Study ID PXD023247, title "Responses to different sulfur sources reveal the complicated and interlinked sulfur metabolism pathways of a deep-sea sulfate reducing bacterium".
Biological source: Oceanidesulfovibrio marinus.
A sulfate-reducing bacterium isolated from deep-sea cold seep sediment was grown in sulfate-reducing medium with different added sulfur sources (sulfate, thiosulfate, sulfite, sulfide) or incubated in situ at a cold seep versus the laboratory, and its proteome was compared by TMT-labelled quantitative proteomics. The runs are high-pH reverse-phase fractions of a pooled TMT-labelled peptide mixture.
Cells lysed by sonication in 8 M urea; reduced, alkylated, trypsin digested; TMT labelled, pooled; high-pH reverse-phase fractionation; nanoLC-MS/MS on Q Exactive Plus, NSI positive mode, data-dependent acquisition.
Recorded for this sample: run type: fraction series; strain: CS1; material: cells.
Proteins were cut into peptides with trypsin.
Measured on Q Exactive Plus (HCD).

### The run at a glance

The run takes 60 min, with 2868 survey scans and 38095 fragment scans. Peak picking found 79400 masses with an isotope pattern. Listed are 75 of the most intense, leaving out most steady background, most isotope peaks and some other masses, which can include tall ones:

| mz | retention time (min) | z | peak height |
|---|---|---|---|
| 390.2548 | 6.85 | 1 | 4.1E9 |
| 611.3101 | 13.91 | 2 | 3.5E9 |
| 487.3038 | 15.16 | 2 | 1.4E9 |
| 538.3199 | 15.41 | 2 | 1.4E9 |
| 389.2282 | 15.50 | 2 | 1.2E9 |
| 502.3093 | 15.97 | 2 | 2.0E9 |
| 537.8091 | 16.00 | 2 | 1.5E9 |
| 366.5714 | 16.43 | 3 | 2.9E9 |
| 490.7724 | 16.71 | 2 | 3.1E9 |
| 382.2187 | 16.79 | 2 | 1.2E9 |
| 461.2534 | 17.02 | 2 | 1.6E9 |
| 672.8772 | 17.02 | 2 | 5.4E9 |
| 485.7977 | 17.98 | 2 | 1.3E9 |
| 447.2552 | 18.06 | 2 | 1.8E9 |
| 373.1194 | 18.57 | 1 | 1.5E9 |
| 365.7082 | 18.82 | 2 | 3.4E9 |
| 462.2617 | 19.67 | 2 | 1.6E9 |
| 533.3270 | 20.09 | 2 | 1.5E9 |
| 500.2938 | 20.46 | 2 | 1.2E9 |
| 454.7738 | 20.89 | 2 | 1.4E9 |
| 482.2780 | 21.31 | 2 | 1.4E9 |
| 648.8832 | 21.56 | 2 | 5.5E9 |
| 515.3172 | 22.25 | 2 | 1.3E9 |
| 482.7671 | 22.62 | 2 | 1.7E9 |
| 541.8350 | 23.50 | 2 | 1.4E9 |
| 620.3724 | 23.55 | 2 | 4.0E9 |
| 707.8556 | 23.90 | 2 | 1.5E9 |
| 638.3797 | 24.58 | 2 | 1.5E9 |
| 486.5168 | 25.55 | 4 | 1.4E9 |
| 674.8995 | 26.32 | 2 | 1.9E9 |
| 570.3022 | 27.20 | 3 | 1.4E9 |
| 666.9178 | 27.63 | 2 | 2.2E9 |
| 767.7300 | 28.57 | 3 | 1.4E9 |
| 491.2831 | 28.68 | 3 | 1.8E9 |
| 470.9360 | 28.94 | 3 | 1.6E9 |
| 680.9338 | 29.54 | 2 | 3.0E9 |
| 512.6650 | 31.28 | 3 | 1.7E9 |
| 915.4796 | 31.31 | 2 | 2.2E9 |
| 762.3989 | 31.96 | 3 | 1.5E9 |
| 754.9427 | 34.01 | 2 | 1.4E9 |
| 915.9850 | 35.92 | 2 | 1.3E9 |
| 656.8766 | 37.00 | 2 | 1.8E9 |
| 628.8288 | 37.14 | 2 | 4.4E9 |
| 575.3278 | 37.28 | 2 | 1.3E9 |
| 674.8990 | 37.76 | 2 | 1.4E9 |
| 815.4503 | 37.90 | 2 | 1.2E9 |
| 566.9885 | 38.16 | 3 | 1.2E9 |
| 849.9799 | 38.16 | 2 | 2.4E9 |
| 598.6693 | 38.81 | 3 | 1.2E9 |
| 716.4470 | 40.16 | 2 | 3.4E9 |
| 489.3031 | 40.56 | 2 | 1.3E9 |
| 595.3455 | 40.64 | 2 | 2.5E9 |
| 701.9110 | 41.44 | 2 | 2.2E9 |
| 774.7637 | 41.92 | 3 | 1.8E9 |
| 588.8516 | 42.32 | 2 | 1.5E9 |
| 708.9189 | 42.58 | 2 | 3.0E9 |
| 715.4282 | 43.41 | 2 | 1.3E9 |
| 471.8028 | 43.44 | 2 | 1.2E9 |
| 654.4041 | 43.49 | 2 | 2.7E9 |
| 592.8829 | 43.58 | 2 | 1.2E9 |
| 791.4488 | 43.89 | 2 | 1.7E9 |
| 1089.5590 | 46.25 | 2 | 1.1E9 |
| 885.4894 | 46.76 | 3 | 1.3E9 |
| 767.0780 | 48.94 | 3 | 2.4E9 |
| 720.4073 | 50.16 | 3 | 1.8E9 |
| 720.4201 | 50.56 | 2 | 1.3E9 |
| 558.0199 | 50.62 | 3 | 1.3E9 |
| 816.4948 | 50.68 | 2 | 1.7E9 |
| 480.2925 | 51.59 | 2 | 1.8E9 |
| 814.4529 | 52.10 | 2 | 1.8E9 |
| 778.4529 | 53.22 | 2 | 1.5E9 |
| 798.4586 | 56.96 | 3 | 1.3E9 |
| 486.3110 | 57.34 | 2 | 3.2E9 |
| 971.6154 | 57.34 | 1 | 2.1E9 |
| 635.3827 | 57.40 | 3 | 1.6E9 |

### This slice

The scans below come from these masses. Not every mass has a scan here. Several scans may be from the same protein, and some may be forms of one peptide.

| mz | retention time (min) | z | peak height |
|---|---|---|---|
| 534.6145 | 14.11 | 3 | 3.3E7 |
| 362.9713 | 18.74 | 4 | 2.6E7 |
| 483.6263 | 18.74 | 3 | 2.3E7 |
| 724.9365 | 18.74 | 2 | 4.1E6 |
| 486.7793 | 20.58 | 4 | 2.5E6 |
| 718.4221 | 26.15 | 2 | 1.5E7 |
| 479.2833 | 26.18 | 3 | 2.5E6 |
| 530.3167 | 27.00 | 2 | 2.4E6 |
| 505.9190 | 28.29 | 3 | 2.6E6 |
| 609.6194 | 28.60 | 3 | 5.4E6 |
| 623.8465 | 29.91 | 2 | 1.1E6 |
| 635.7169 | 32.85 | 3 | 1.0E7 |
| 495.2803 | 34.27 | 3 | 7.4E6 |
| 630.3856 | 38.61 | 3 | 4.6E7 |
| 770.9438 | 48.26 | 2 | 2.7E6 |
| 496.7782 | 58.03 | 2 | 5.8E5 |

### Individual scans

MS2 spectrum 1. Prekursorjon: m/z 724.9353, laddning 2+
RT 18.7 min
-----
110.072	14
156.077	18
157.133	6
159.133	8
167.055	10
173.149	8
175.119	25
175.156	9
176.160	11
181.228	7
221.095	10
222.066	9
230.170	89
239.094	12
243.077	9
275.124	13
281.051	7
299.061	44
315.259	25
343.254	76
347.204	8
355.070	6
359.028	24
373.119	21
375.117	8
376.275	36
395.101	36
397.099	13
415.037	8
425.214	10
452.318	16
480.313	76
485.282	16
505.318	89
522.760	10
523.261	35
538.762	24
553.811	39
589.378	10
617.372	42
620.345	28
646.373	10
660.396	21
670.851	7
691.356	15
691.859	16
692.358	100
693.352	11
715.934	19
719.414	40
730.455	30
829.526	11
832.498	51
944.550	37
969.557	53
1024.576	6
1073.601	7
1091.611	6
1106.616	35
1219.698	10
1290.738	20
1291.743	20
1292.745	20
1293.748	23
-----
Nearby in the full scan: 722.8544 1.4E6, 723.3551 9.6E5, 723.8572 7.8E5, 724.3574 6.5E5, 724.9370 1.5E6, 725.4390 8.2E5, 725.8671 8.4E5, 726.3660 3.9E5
Proposed sequence: [+229.1629]-LHHLVDEK[+229.1629] - very strong
Assignments: 110.072 [immonium H] | 230.170 [intact tag] | 275.124 [internal HH] | 315.259 [a1] | 343.254 [b1] | 376.275 [y1] | 452.318 [a2] | 480.313 [b2] | 485.282 [y6²⁺] | 505.318 [y2] | 553.811 [y7²⁺] | 589.378 [a3] | 617.372 [b3] | 620.345 [y3] | 715.934 [precursor-H2O²⁺] | 719.414 [y4] | 730.455 [b4] | 829.526 [b5] | 832.498 [y5] | 944.550 [b6] | 969.557 [y6] | 1073.601 [b7] | 1106.616 [y7]

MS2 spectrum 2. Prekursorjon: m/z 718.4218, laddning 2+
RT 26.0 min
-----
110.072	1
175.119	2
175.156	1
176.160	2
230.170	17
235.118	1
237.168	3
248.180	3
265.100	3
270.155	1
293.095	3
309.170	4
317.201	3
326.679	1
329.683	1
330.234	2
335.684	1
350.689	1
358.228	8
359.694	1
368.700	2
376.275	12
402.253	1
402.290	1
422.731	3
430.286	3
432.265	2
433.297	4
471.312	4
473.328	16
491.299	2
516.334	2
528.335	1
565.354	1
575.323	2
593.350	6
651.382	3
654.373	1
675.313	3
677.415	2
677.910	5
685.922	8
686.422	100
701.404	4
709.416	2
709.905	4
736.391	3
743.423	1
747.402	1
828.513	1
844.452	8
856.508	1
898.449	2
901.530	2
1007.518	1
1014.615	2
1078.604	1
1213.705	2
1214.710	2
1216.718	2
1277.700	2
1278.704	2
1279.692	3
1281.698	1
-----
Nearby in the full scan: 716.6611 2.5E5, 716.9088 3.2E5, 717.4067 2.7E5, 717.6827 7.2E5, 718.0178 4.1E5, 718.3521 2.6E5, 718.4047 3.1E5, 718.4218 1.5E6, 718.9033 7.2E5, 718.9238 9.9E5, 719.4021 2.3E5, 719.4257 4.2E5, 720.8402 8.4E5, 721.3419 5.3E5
Proposed sequence: [+229.1629]-QLGTNLM[+15.9949]GK[+229.1629] - strong
Assignments: 230.170 [intact tag] | 330.234 [a1] | 358.228 [b1] | 376.275 [y1] | 433.297 [y2] | 471.312 [b2] | 516.334 [y3-CH4SO] | 528.335 [b3] | 686.422 [precursor-CH4SO²⁺] | 709.416 [precursor-H2O²⁺] | 709.905 [precursor-NH3²⁺] | 743.423 [b5] | 828.513 [a6] | 856.508 [b6] | 901.530 [y7-CH4SO] | 1014.615 [y8-CH4SO] | 1078.604 [y8]

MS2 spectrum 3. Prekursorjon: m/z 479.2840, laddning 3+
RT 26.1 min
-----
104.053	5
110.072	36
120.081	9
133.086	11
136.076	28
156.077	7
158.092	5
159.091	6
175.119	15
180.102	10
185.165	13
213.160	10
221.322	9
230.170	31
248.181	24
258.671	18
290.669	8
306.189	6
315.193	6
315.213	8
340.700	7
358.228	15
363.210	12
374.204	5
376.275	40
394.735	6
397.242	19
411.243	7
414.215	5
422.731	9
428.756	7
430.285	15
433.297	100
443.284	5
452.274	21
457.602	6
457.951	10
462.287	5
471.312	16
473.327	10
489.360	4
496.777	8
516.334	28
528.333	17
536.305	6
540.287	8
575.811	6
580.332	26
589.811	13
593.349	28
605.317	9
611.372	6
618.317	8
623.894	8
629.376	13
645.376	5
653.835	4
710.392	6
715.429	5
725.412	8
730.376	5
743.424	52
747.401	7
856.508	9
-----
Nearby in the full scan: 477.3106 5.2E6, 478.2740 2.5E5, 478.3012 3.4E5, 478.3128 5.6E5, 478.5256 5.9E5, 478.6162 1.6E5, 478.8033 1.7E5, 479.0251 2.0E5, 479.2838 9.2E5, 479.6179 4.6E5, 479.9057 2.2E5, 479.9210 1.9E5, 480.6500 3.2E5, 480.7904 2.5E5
The same neutral mass as scan 2, at another charge and at about the same time. Shared peaks include scan 2's b1, b2, b3, b5, b6, y1 and y2.
Proposed sequence: [+229.1629]-QLGTNLM[+15.9949]GK[+229.1629] - very strong
Assignments: 104.053 [immonium M] | 230.170 [intact tag] | 258.671 [y3-CH4SO²⁺] | 290.669 [y3²⁺] | 358.228 [b1] | 376.275 [y1] | 433.297 [y2] | 457.951 [precursor-CH4SO³⁺] | 471.312 [b2] | 516.334 [y3-CH4SO] | 528.333 [b3] | 580.332 [y3] | 611.372 [b4-H2O] | 629.376 [b4] | 715.429 [a5] | 725.412 [b5-H2O] | 743.424 [b5] | 856.508 [b6]

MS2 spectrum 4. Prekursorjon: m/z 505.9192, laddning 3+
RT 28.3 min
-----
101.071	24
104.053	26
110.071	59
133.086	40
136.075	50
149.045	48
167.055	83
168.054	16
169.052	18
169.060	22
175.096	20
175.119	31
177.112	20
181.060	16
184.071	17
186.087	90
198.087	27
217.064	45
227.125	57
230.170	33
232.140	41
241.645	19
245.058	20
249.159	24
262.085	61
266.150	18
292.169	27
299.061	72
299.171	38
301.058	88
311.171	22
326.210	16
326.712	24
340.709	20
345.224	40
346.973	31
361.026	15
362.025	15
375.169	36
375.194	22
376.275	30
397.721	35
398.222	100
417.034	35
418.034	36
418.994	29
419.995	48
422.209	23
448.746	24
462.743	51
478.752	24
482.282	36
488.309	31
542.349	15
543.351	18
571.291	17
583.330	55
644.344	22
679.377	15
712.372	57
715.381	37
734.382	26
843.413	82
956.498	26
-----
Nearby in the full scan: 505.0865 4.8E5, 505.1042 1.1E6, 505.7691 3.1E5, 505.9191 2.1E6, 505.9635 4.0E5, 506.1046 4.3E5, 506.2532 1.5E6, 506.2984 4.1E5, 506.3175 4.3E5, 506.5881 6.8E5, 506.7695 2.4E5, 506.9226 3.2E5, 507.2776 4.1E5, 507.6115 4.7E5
Proposed sequence: M[+15.9949]NIGQIMETHLGR - very strong
Assignments: 101.071 [immonium Q] | 104.053 [immonium M] | 110.071 [immonium H] | 175.119 [y1] | 198.087 [b2-CH4SO] | 232.140 [y2] | 241.645 [y4²⁺] | 245.058 [b2-NH3] | 262.085 [b2] | 292.169 [y5²⁺] | 299.171 [internal IGQ] | 311.171 [b3-CH4SO] | 345.224 [y3] | 375.169 [b3] | 422.209 [y7²⁺] | 478.752 [y8²⁺] | 482.282 [y4] | 571.291 [y10²⁺] | 583.330 [y5] | 712.372 [y6] | 843.413 [y7] | 956.498 [y8]

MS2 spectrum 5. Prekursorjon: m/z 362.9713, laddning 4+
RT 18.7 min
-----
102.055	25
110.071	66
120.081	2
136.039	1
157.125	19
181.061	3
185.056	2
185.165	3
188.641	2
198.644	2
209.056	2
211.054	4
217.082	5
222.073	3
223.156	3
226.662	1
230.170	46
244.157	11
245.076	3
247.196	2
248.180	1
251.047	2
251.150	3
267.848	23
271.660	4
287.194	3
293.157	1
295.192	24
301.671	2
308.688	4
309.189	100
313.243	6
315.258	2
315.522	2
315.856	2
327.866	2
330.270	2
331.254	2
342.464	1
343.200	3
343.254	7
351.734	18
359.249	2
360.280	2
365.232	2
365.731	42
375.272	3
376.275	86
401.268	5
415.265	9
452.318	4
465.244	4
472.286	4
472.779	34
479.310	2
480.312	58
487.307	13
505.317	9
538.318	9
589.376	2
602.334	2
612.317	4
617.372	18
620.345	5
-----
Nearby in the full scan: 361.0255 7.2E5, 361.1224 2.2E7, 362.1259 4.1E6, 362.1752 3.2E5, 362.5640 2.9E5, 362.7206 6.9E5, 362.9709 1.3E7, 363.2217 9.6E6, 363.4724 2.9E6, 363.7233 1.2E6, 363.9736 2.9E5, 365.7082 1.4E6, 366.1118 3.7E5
Same neutral mass as scan 1, at another charge and at about the same time. The peaks in common include that scan's b1, b2, b3, y1, y2 and y3.
Proposed sequence: [+229.1629]-LHHLVDEK[+229.1629] - very strong
Assignments: 102.055 [immonium E] | 110.071 [immonium H] | 188.641 [y1²⁺] | 217.082 [internal DE-CO] | 223.156 [internal HL-CO] | 230.170 [intact tag] | 244.157 [b4³⁺] | 245.076 [internal DE] | 251.150 [internal HL] | 301.671 [y3-H2O²⁺] | 309.189 [b3²⁺] | 315.258 [a1] | 315.522 [b6³⁺] | 315.856 [b6³⁺ iso1] | 343.254 [b1] | 359.249 [y1-NH3] | 365.731 [b4²⁺] | 376.275 [y1] | 415.265 [b5²⁺] | 452.318 [a2] | 465.244 [internal HLVD] | 472.779 [b6²⁺] | 480.312 [b2] | 487.307 [y2-H2O] | 505.317 [y2] | 589.376 [a3] | 602.334 [y3-H2O] | 617.372 [b3] | 620.345 [y3]

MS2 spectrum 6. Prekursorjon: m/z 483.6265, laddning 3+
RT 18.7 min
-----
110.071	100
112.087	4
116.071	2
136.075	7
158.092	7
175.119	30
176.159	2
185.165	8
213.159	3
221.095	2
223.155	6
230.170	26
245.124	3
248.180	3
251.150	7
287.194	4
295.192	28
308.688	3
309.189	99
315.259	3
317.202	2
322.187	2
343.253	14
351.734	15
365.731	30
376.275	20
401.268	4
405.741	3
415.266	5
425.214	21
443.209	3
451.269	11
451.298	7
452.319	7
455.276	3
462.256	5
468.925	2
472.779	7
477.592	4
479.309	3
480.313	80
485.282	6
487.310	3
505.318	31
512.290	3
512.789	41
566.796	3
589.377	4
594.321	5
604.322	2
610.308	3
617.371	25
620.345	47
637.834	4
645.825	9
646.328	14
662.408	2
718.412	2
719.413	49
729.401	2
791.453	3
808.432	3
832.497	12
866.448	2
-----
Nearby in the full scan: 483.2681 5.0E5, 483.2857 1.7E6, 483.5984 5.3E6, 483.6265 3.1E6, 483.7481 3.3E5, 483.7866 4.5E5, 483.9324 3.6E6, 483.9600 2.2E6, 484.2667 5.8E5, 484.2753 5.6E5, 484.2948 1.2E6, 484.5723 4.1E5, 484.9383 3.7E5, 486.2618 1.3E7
The same neutral mass as scan 5, at another charge and at about the same time. Shared peaks include that scan's b3, b3²⁺, b4²⁺, b5²⁺, b6²⁺, y1, y2 and y3.
Proposed sequence: [+229.1629]-LHHLVDEK[+229.1629] - very strong
Assignments: 110.071 [immonium H] | 185.165 [internal LV-CO] | 213.159 [internal LV] | 223.155 [internal HL-CO] | 230.170 [intact tag] | 251.150 [internal HL] | 309.189 [b3²⁺] | 315.259 [a1] | 343.253 [b1] | 365.731 [b4²⁺] | 376.275 [y1] | 415.266 [b5²⁺] | 452.319 [a2] | 472.779 [b6²⁺] | 480.313 [b2] | 485.282 [y6²⁺] | 487.310 [y2-H2O] | 505.318 [y2] | 589.377 [a3] | 617.371 [b3] | 620.345 [y3] | 719.413 [y4] | 832.497 [y5]

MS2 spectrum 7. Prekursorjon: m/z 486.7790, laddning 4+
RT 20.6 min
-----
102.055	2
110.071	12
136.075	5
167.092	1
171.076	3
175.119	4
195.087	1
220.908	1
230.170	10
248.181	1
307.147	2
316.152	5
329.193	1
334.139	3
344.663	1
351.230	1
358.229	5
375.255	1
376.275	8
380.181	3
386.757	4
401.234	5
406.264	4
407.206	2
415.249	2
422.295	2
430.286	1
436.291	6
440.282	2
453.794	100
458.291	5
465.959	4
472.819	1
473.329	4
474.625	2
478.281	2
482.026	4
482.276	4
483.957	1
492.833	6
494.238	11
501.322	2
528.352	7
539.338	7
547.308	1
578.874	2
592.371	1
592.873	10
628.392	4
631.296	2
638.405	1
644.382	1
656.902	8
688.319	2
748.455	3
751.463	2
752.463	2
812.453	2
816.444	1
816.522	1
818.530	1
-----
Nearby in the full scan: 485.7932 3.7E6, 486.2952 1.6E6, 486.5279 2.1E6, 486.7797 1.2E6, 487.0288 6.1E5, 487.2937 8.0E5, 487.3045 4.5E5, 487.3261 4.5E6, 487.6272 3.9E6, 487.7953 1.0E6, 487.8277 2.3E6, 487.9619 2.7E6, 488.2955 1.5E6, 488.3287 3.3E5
Proposed sequence: [+229.1629]-K[+229.1629]GQVLAEAGHSMTR at M+1 - very strong
Assignments: 102.055 [immonium E] | 110.071 [immonium H] | 175.119 [y1] | 230.170 [intact tag] | 307.147 [y5-H2O²⁺] | 316.152 [y5²⁺] | 344.663 [y6²⁺] | 380.181 [y7²⁺] | 386.757 [b3²⁺] | 407.206 [y3] | 436.291 [b4²⁺] | 482.026 [precursor-H2O⁴⁺] | 482.276 [precursor-NH3⁴⁺] | 483.957 [b10³⁺] | 492.833 [b5²⁺] | 494.238 [y4] | 528.352 [b6²⁺] | 592.873 [b7²⁺] | 628.392 [b8²⁺] | 631.296 [y5] | 656.902 [b9²⁺] | 688.319 [y6]

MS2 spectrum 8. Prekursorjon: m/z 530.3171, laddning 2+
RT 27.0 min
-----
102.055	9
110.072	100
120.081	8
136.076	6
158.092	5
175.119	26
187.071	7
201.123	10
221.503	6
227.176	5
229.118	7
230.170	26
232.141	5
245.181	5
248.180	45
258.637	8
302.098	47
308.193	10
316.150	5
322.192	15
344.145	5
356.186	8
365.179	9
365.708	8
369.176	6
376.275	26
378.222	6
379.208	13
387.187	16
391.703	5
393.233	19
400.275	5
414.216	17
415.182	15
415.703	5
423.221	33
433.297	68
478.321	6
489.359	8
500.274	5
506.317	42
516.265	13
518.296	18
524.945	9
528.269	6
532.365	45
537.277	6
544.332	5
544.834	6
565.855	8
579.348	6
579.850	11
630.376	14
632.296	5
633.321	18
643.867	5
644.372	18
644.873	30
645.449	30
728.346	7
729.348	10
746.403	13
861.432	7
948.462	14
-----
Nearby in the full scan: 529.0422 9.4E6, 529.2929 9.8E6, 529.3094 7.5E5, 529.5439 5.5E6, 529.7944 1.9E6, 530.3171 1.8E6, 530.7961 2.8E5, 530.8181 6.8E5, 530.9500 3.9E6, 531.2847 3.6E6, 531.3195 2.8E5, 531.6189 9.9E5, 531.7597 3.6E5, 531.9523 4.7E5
Proposed sequence: ADDILVGK[+229.1629] - very strong
Assignments: 187.071 [b2] | 230.170 [intact tag] | 302.098 [b3] | 344.145 [internal DDI] | 376.275 [y1] | 387.187 [a4] | 415.182 [b4] | 433.297 [y2] | 500.274 [a5] | 528.269 [b5] | 532.365 [y3] | 645.449 [y4]

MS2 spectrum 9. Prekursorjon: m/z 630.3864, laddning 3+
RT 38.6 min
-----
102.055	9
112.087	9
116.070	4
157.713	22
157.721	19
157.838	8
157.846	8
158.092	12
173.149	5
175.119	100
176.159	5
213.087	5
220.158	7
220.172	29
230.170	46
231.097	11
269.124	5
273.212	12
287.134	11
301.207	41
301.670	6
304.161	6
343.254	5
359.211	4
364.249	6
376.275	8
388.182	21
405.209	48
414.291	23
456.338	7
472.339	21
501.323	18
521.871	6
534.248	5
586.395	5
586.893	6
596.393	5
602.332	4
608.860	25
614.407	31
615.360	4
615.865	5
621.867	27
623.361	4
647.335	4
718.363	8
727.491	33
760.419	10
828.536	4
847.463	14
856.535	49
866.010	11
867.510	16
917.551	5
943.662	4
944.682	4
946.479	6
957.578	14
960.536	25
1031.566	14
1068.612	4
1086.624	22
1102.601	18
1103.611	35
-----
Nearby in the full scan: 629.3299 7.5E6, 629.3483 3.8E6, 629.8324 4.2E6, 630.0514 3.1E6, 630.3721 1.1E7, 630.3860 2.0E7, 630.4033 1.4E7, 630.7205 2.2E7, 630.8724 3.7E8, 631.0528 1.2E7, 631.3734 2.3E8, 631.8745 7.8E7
Proposed sequence: [+229.1629]-EMLDEVPIK[+229.1629]K[+229.1629] - strong
Assignments: 102.055 [immonium E] | 230.170 [intact tag] | 359.211 [b1] | 376.275 [y1] | 472.339 [y4²⁺] | 521.871 [y5²⁺] | 586.395 [y6²⁺] | 586.893 [y6²⁺ iso1] | 718.363 [b4] | 943.662 [y4] | 946.479 [b6]
Another precursor seems to contribute: [+229.1629]-ALSLLETER (2+, m/z 630.87): 175.119 [y1] | 304.161 [y2] | 405.209 [y3] | 414.291 [b2] | 501.323 [b3] | 534.248 [y4] | 614.407 [b4] | 647.335 [y5] | 727.491 [b5] | 760.419 [y6] | 856.535 [b6] | 957.578 [b7] | 960.536 [y8] | 1086.624 [b8]

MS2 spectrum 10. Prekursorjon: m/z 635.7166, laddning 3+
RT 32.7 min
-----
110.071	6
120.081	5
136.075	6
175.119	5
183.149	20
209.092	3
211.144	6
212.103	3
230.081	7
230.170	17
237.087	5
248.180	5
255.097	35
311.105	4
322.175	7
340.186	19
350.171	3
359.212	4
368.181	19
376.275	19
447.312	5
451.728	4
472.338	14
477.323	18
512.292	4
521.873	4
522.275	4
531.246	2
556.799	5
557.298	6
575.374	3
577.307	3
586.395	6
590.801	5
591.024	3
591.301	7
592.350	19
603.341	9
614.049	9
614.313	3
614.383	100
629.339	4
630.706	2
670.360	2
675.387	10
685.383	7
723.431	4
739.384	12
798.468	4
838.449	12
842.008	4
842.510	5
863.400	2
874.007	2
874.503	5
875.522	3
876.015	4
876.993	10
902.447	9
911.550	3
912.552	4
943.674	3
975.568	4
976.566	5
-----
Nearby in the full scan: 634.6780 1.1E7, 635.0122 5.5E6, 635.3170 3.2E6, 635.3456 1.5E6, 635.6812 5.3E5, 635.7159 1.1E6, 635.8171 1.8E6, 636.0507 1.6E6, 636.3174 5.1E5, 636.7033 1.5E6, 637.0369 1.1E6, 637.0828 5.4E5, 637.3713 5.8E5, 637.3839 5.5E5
Compared with scan 9, this peptide measures about 15.99 Da heavier. Shared peaks include scan 9's b1, y1, y4, y4²⁺, y5²⁺ and y6²⁺.
Proposed sequence: [+229.1629]-EM[+15.9949]LDEVPIK[+229.1629]K[+229.1629] - strong
Assignments: 230.170 [intact tag] | 359.212 [b1] | 376.275 [y1] | 472.338 [y4²⁺] | 521.873 [y5²⁺] | 586.395 [y6²⁺] | 614.383 [precursor-CH4SO³⁺] | 670.360 [b4-CH4SO] | 863.400 [b5] | 943.674 [y4]

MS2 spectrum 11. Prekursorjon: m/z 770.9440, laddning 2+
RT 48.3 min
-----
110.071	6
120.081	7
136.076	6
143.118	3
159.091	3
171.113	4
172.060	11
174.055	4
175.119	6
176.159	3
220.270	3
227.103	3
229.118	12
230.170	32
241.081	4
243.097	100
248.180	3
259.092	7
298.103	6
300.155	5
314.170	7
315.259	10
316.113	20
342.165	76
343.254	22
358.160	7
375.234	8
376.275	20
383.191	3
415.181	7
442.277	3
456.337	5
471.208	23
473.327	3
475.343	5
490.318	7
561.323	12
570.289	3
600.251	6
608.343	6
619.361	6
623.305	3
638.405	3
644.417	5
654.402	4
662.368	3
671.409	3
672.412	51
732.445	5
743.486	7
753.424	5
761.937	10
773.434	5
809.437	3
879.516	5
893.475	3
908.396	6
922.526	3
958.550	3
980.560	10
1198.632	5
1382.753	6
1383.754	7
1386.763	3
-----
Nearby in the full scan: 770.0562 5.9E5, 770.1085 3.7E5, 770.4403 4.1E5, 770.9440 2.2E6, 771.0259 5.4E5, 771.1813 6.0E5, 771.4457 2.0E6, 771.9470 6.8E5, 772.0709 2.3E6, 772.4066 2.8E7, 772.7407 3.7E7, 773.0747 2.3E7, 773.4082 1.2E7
Proposed sequence: [+229.1629]-IW[+31.9898]TFIENK[+229.1629] - strong
Assignments: 120.081 [immonium F] | 159.091 [immonium W] | 230.170 [intact tag] | 315.259 [a1] | 343.254 [b1] | 376.275 [y1] | 490.318 [y2] | 561.323 [b2] | 619.361 [y3] | 662.368 [b3] | 732.445 [y4] | 761.937 [precursor-H2O²⁺] | 809.437 [b4] | 879.516 [y5] | 922.526 [b5] | 980.560 [y6] | 1198.632 [y7]

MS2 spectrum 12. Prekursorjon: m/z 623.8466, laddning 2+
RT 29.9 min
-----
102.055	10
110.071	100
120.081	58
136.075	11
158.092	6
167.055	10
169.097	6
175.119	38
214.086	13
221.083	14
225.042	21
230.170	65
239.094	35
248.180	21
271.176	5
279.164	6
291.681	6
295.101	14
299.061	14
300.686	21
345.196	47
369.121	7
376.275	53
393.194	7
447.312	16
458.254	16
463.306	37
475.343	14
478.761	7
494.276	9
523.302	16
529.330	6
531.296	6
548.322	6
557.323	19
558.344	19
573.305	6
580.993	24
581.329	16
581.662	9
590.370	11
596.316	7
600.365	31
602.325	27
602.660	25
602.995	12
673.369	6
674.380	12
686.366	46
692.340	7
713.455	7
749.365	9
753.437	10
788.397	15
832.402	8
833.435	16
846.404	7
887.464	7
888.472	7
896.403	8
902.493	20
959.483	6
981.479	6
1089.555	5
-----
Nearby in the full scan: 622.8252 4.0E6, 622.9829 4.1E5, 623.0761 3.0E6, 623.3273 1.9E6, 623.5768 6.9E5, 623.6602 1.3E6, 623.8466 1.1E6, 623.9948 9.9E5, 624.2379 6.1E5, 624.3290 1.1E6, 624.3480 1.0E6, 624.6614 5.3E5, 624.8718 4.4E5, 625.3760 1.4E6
Proposed sequence: [+229.1629]-N[+0.9840]LDESGIIR - moderate
Assignments: 102.055 [immonium E] | 158.092 [y1-NH3] | 175.119 [y1] | 230.170 [intact tag] | 271.176 [y2-NH3] | 345.196 [b1] | 573.305 [b3] | 674.380 [y6] | 846.404 [b6] | 902.493 [y8] | 959.483 [b7]

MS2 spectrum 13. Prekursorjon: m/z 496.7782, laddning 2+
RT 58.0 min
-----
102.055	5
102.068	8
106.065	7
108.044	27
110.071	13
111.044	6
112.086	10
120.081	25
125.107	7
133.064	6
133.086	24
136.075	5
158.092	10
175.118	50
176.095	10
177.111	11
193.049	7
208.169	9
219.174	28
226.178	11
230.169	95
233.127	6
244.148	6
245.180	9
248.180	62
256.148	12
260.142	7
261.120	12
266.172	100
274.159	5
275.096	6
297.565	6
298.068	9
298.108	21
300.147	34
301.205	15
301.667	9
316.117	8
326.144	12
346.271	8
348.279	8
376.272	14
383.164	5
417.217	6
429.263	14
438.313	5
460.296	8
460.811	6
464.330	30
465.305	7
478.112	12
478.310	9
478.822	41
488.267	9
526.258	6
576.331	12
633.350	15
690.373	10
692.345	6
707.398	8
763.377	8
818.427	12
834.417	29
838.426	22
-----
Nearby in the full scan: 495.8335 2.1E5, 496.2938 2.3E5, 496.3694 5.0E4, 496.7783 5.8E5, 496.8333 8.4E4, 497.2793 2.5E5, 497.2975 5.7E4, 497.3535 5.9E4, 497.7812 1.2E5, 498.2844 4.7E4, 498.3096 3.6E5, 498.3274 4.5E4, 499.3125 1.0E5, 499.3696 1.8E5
Proposed sequence: [+229.1629]-AQFGGQR - very strong
Assignments: 112.086 [immonium R-NH3] | 120.081 [immonium F] | 158.092 [y1-NH3] | 175.118 [y1] | 230.169 [intact tag] | 301.205 [b1] | 417.217 [y4] | 429.263 [b2] | 488.267 [precursor-NH3²⁺] | 576.331 [b3] | 633.350 [b4] | 690.373 [b5] | 692.345 [y6] | 818.427 [b6]

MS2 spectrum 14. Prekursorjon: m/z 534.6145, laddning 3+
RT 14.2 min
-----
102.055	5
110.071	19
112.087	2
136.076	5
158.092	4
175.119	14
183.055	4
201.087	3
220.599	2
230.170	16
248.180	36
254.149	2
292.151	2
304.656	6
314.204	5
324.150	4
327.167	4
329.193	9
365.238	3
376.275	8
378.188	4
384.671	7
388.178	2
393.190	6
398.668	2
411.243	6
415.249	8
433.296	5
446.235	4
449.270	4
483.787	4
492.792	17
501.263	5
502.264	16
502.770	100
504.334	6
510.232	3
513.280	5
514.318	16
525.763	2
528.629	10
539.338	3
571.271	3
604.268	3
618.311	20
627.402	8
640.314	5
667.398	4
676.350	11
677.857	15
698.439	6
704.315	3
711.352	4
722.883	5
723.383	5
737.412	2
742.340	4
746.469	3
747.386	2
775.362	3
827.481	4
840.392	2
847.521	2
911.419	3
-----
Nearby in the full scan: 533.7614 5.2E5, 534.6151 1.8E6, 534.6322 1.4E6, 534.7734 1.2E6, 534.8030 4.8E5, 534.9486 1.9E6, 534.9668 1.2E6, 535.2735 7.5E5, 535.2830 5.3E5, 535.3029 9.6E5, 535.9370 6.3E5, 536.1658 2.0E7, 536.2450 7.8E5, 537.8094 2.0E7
Proposed sequence: [+229.1629]-GQVLAEAGHSM[+15.9949]TR - very strong
Assignments: 102.055 [immonium E] | 110.071 [immonium H] | 112.087 [immonium R-NH3] | 158.092 [y1-NH3] | 175.119 [y1] | 230.170 [intact tag] | 292.151 [y5-CH4SO²⁺] | 324.150 [y5²⁺] | 388.178 [y7²⁺] | 415.249 [b2] | 446.235 [y4-CH4SO] | 510.232 [y4] | 513.280 [precursor-CH4SO³⁺] | 514.318 [b3] | 627.402 [b4] | 640.314 [y6-CH4SO] | 698.439 [b5] | 704.315 [y6] | 711.352 [y7-CH4SO] | 827.481 [b6] | 840.392 [y8-CH4SO]

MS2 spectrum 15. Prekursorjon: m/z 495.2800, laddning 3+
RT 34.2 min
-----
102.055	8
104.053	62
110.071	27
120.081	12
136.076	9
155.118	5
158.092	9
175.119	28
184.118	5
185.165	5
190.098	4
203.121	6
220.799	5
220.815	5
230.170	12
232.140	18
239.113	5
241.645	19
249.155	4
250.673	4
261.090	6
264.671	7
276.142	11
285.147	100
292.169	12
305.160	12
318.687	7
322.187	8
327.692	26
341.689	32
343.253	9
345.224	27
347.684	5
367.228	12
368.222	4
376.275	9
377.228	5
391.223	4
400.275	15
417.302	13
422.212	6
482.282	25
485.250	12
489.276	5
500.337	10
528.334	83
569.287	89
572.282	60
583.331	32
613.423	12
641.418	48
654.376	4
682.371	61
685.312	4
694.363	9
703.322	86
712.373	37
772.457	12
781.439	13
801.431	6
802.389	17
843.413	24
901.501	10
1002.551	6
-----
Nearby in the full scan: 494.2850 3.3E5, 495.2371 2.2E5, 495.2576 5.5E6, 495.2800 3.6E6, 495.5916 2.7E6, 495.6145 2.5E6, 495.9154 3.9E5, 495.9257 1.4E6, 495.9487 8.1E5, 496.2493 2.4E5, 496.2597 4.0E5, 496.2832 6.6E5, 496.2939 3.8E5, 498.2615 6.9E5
Relative to scan 4, this peptide measures about 31.92 Da lighter. The peaks in common include scan 4's y3, y4, y4²⁺, y5, y5²⁺, y6, y7 and y7²⁺. Moved by the same mass: that scan's b3 to 343.253 (b1 here).
Proposed sequence: [+229.1629]-IGQIMETHLGR - very strong
Assignments: 102.055 [immonium E] | 104.053 [immonium M] | 110.071 [immonium H] | 158.092 [y1-NH3] | 175.119 [y1] | 230.170 [intact tag] | 232.140 [y2] | 239.113 [internal TH] | 241.645 [y4²⁺] | 261.090 [internal ME] | 292.169 [y5²⁺] | 343.253 [b1] | 345.224 [y3] | 347.684 [y6-H2O²⁺] | 400.275 [b2] | 422.212 [y7²⁺] | 482.282 [y4] | 489.276 [precursor-H2O³⁺] | 500.337 [a3] | 528.334 [b3] | 583.331 [y5] | 613.423 [a4] | 641.418 [b4] | 694.363 [y6-H2O] | 712.373 [y6] | 772.457 [b5] | 843.413 [y7] | 901.501 [b6] | 1002.551 [b7]

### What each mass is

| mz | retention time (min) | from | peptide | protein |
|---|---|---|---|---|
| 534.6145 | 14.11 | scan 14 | [+229.1629]-GQVLAEAGHSM[+15.9949]TR | rpoB |
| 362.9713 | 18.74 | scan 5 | [+229.1629]-LHHLVDEK[+229.1629] | rpoB |
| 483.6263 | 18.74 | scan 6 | [+229.1629]-LHHLVDEK[+229.1629] | rpoB |
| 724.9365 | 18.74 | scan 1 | [+229.1629]-LHHLVDEK[+229.1629] | rpoB |
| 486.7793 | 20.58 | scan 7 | [+229.1629]-K[+229.1629]GQVLAEAGHSMTR at M+1 | rpoB |
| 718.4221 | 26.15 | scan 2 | [+229.1629]-QLGTNLM[+15.9949]GK[+229.1629] | rpoB |
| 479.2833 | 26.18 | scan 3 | [+229.1629]-QLGTNLM[+15.9949]GK[+229.1629] | rpoB |
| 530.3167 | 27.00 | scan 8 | ADDILVGK[+229.1629] | rpoB |
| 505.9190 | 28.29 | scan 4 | M[+15.9949]NIGQIMETHLGR | rpoB |
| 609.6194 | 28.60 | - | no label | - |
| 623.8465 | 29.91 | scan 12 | [+229.1629]-N[+0.9840]LDESGIIR (uncertain) | rpoB, if the peptide is right |
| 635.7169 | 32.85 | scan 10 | [+229.1629]-EM[+15.9949]LDEVPIK[+229.1629]K[+229.1629] | rpoB |
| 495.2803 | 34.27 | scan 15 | [+229.1629]-IGQIMETHLGR | rpoB |
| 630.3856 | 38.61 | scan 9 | [+229.1629]-EMLDEVPIK[+229.1629]K[+229.1629] | rpoB |
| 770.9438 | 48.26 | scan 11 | [+229.1629]-IW[+31.9898]TFIENK[+229.1629] | rpoB |
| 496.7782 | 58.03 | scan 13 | [+229.1629]-AQFGGQR | rpoB |

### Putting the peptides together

- Scans 1, 2, 3, 4, 5, 6, 7, 8, 9, 10, 11, 13, 14 and 15: 10 peptides of DNA-directed RNA polymerase subunit beta (rpoB, A0ABX6NLD5). These scans cover residues 879-886, 975-991, 993-1016, 1126-1138, 1251-1258 and 1279-1285 of its 1367 residues. Scan 12 may belong here too.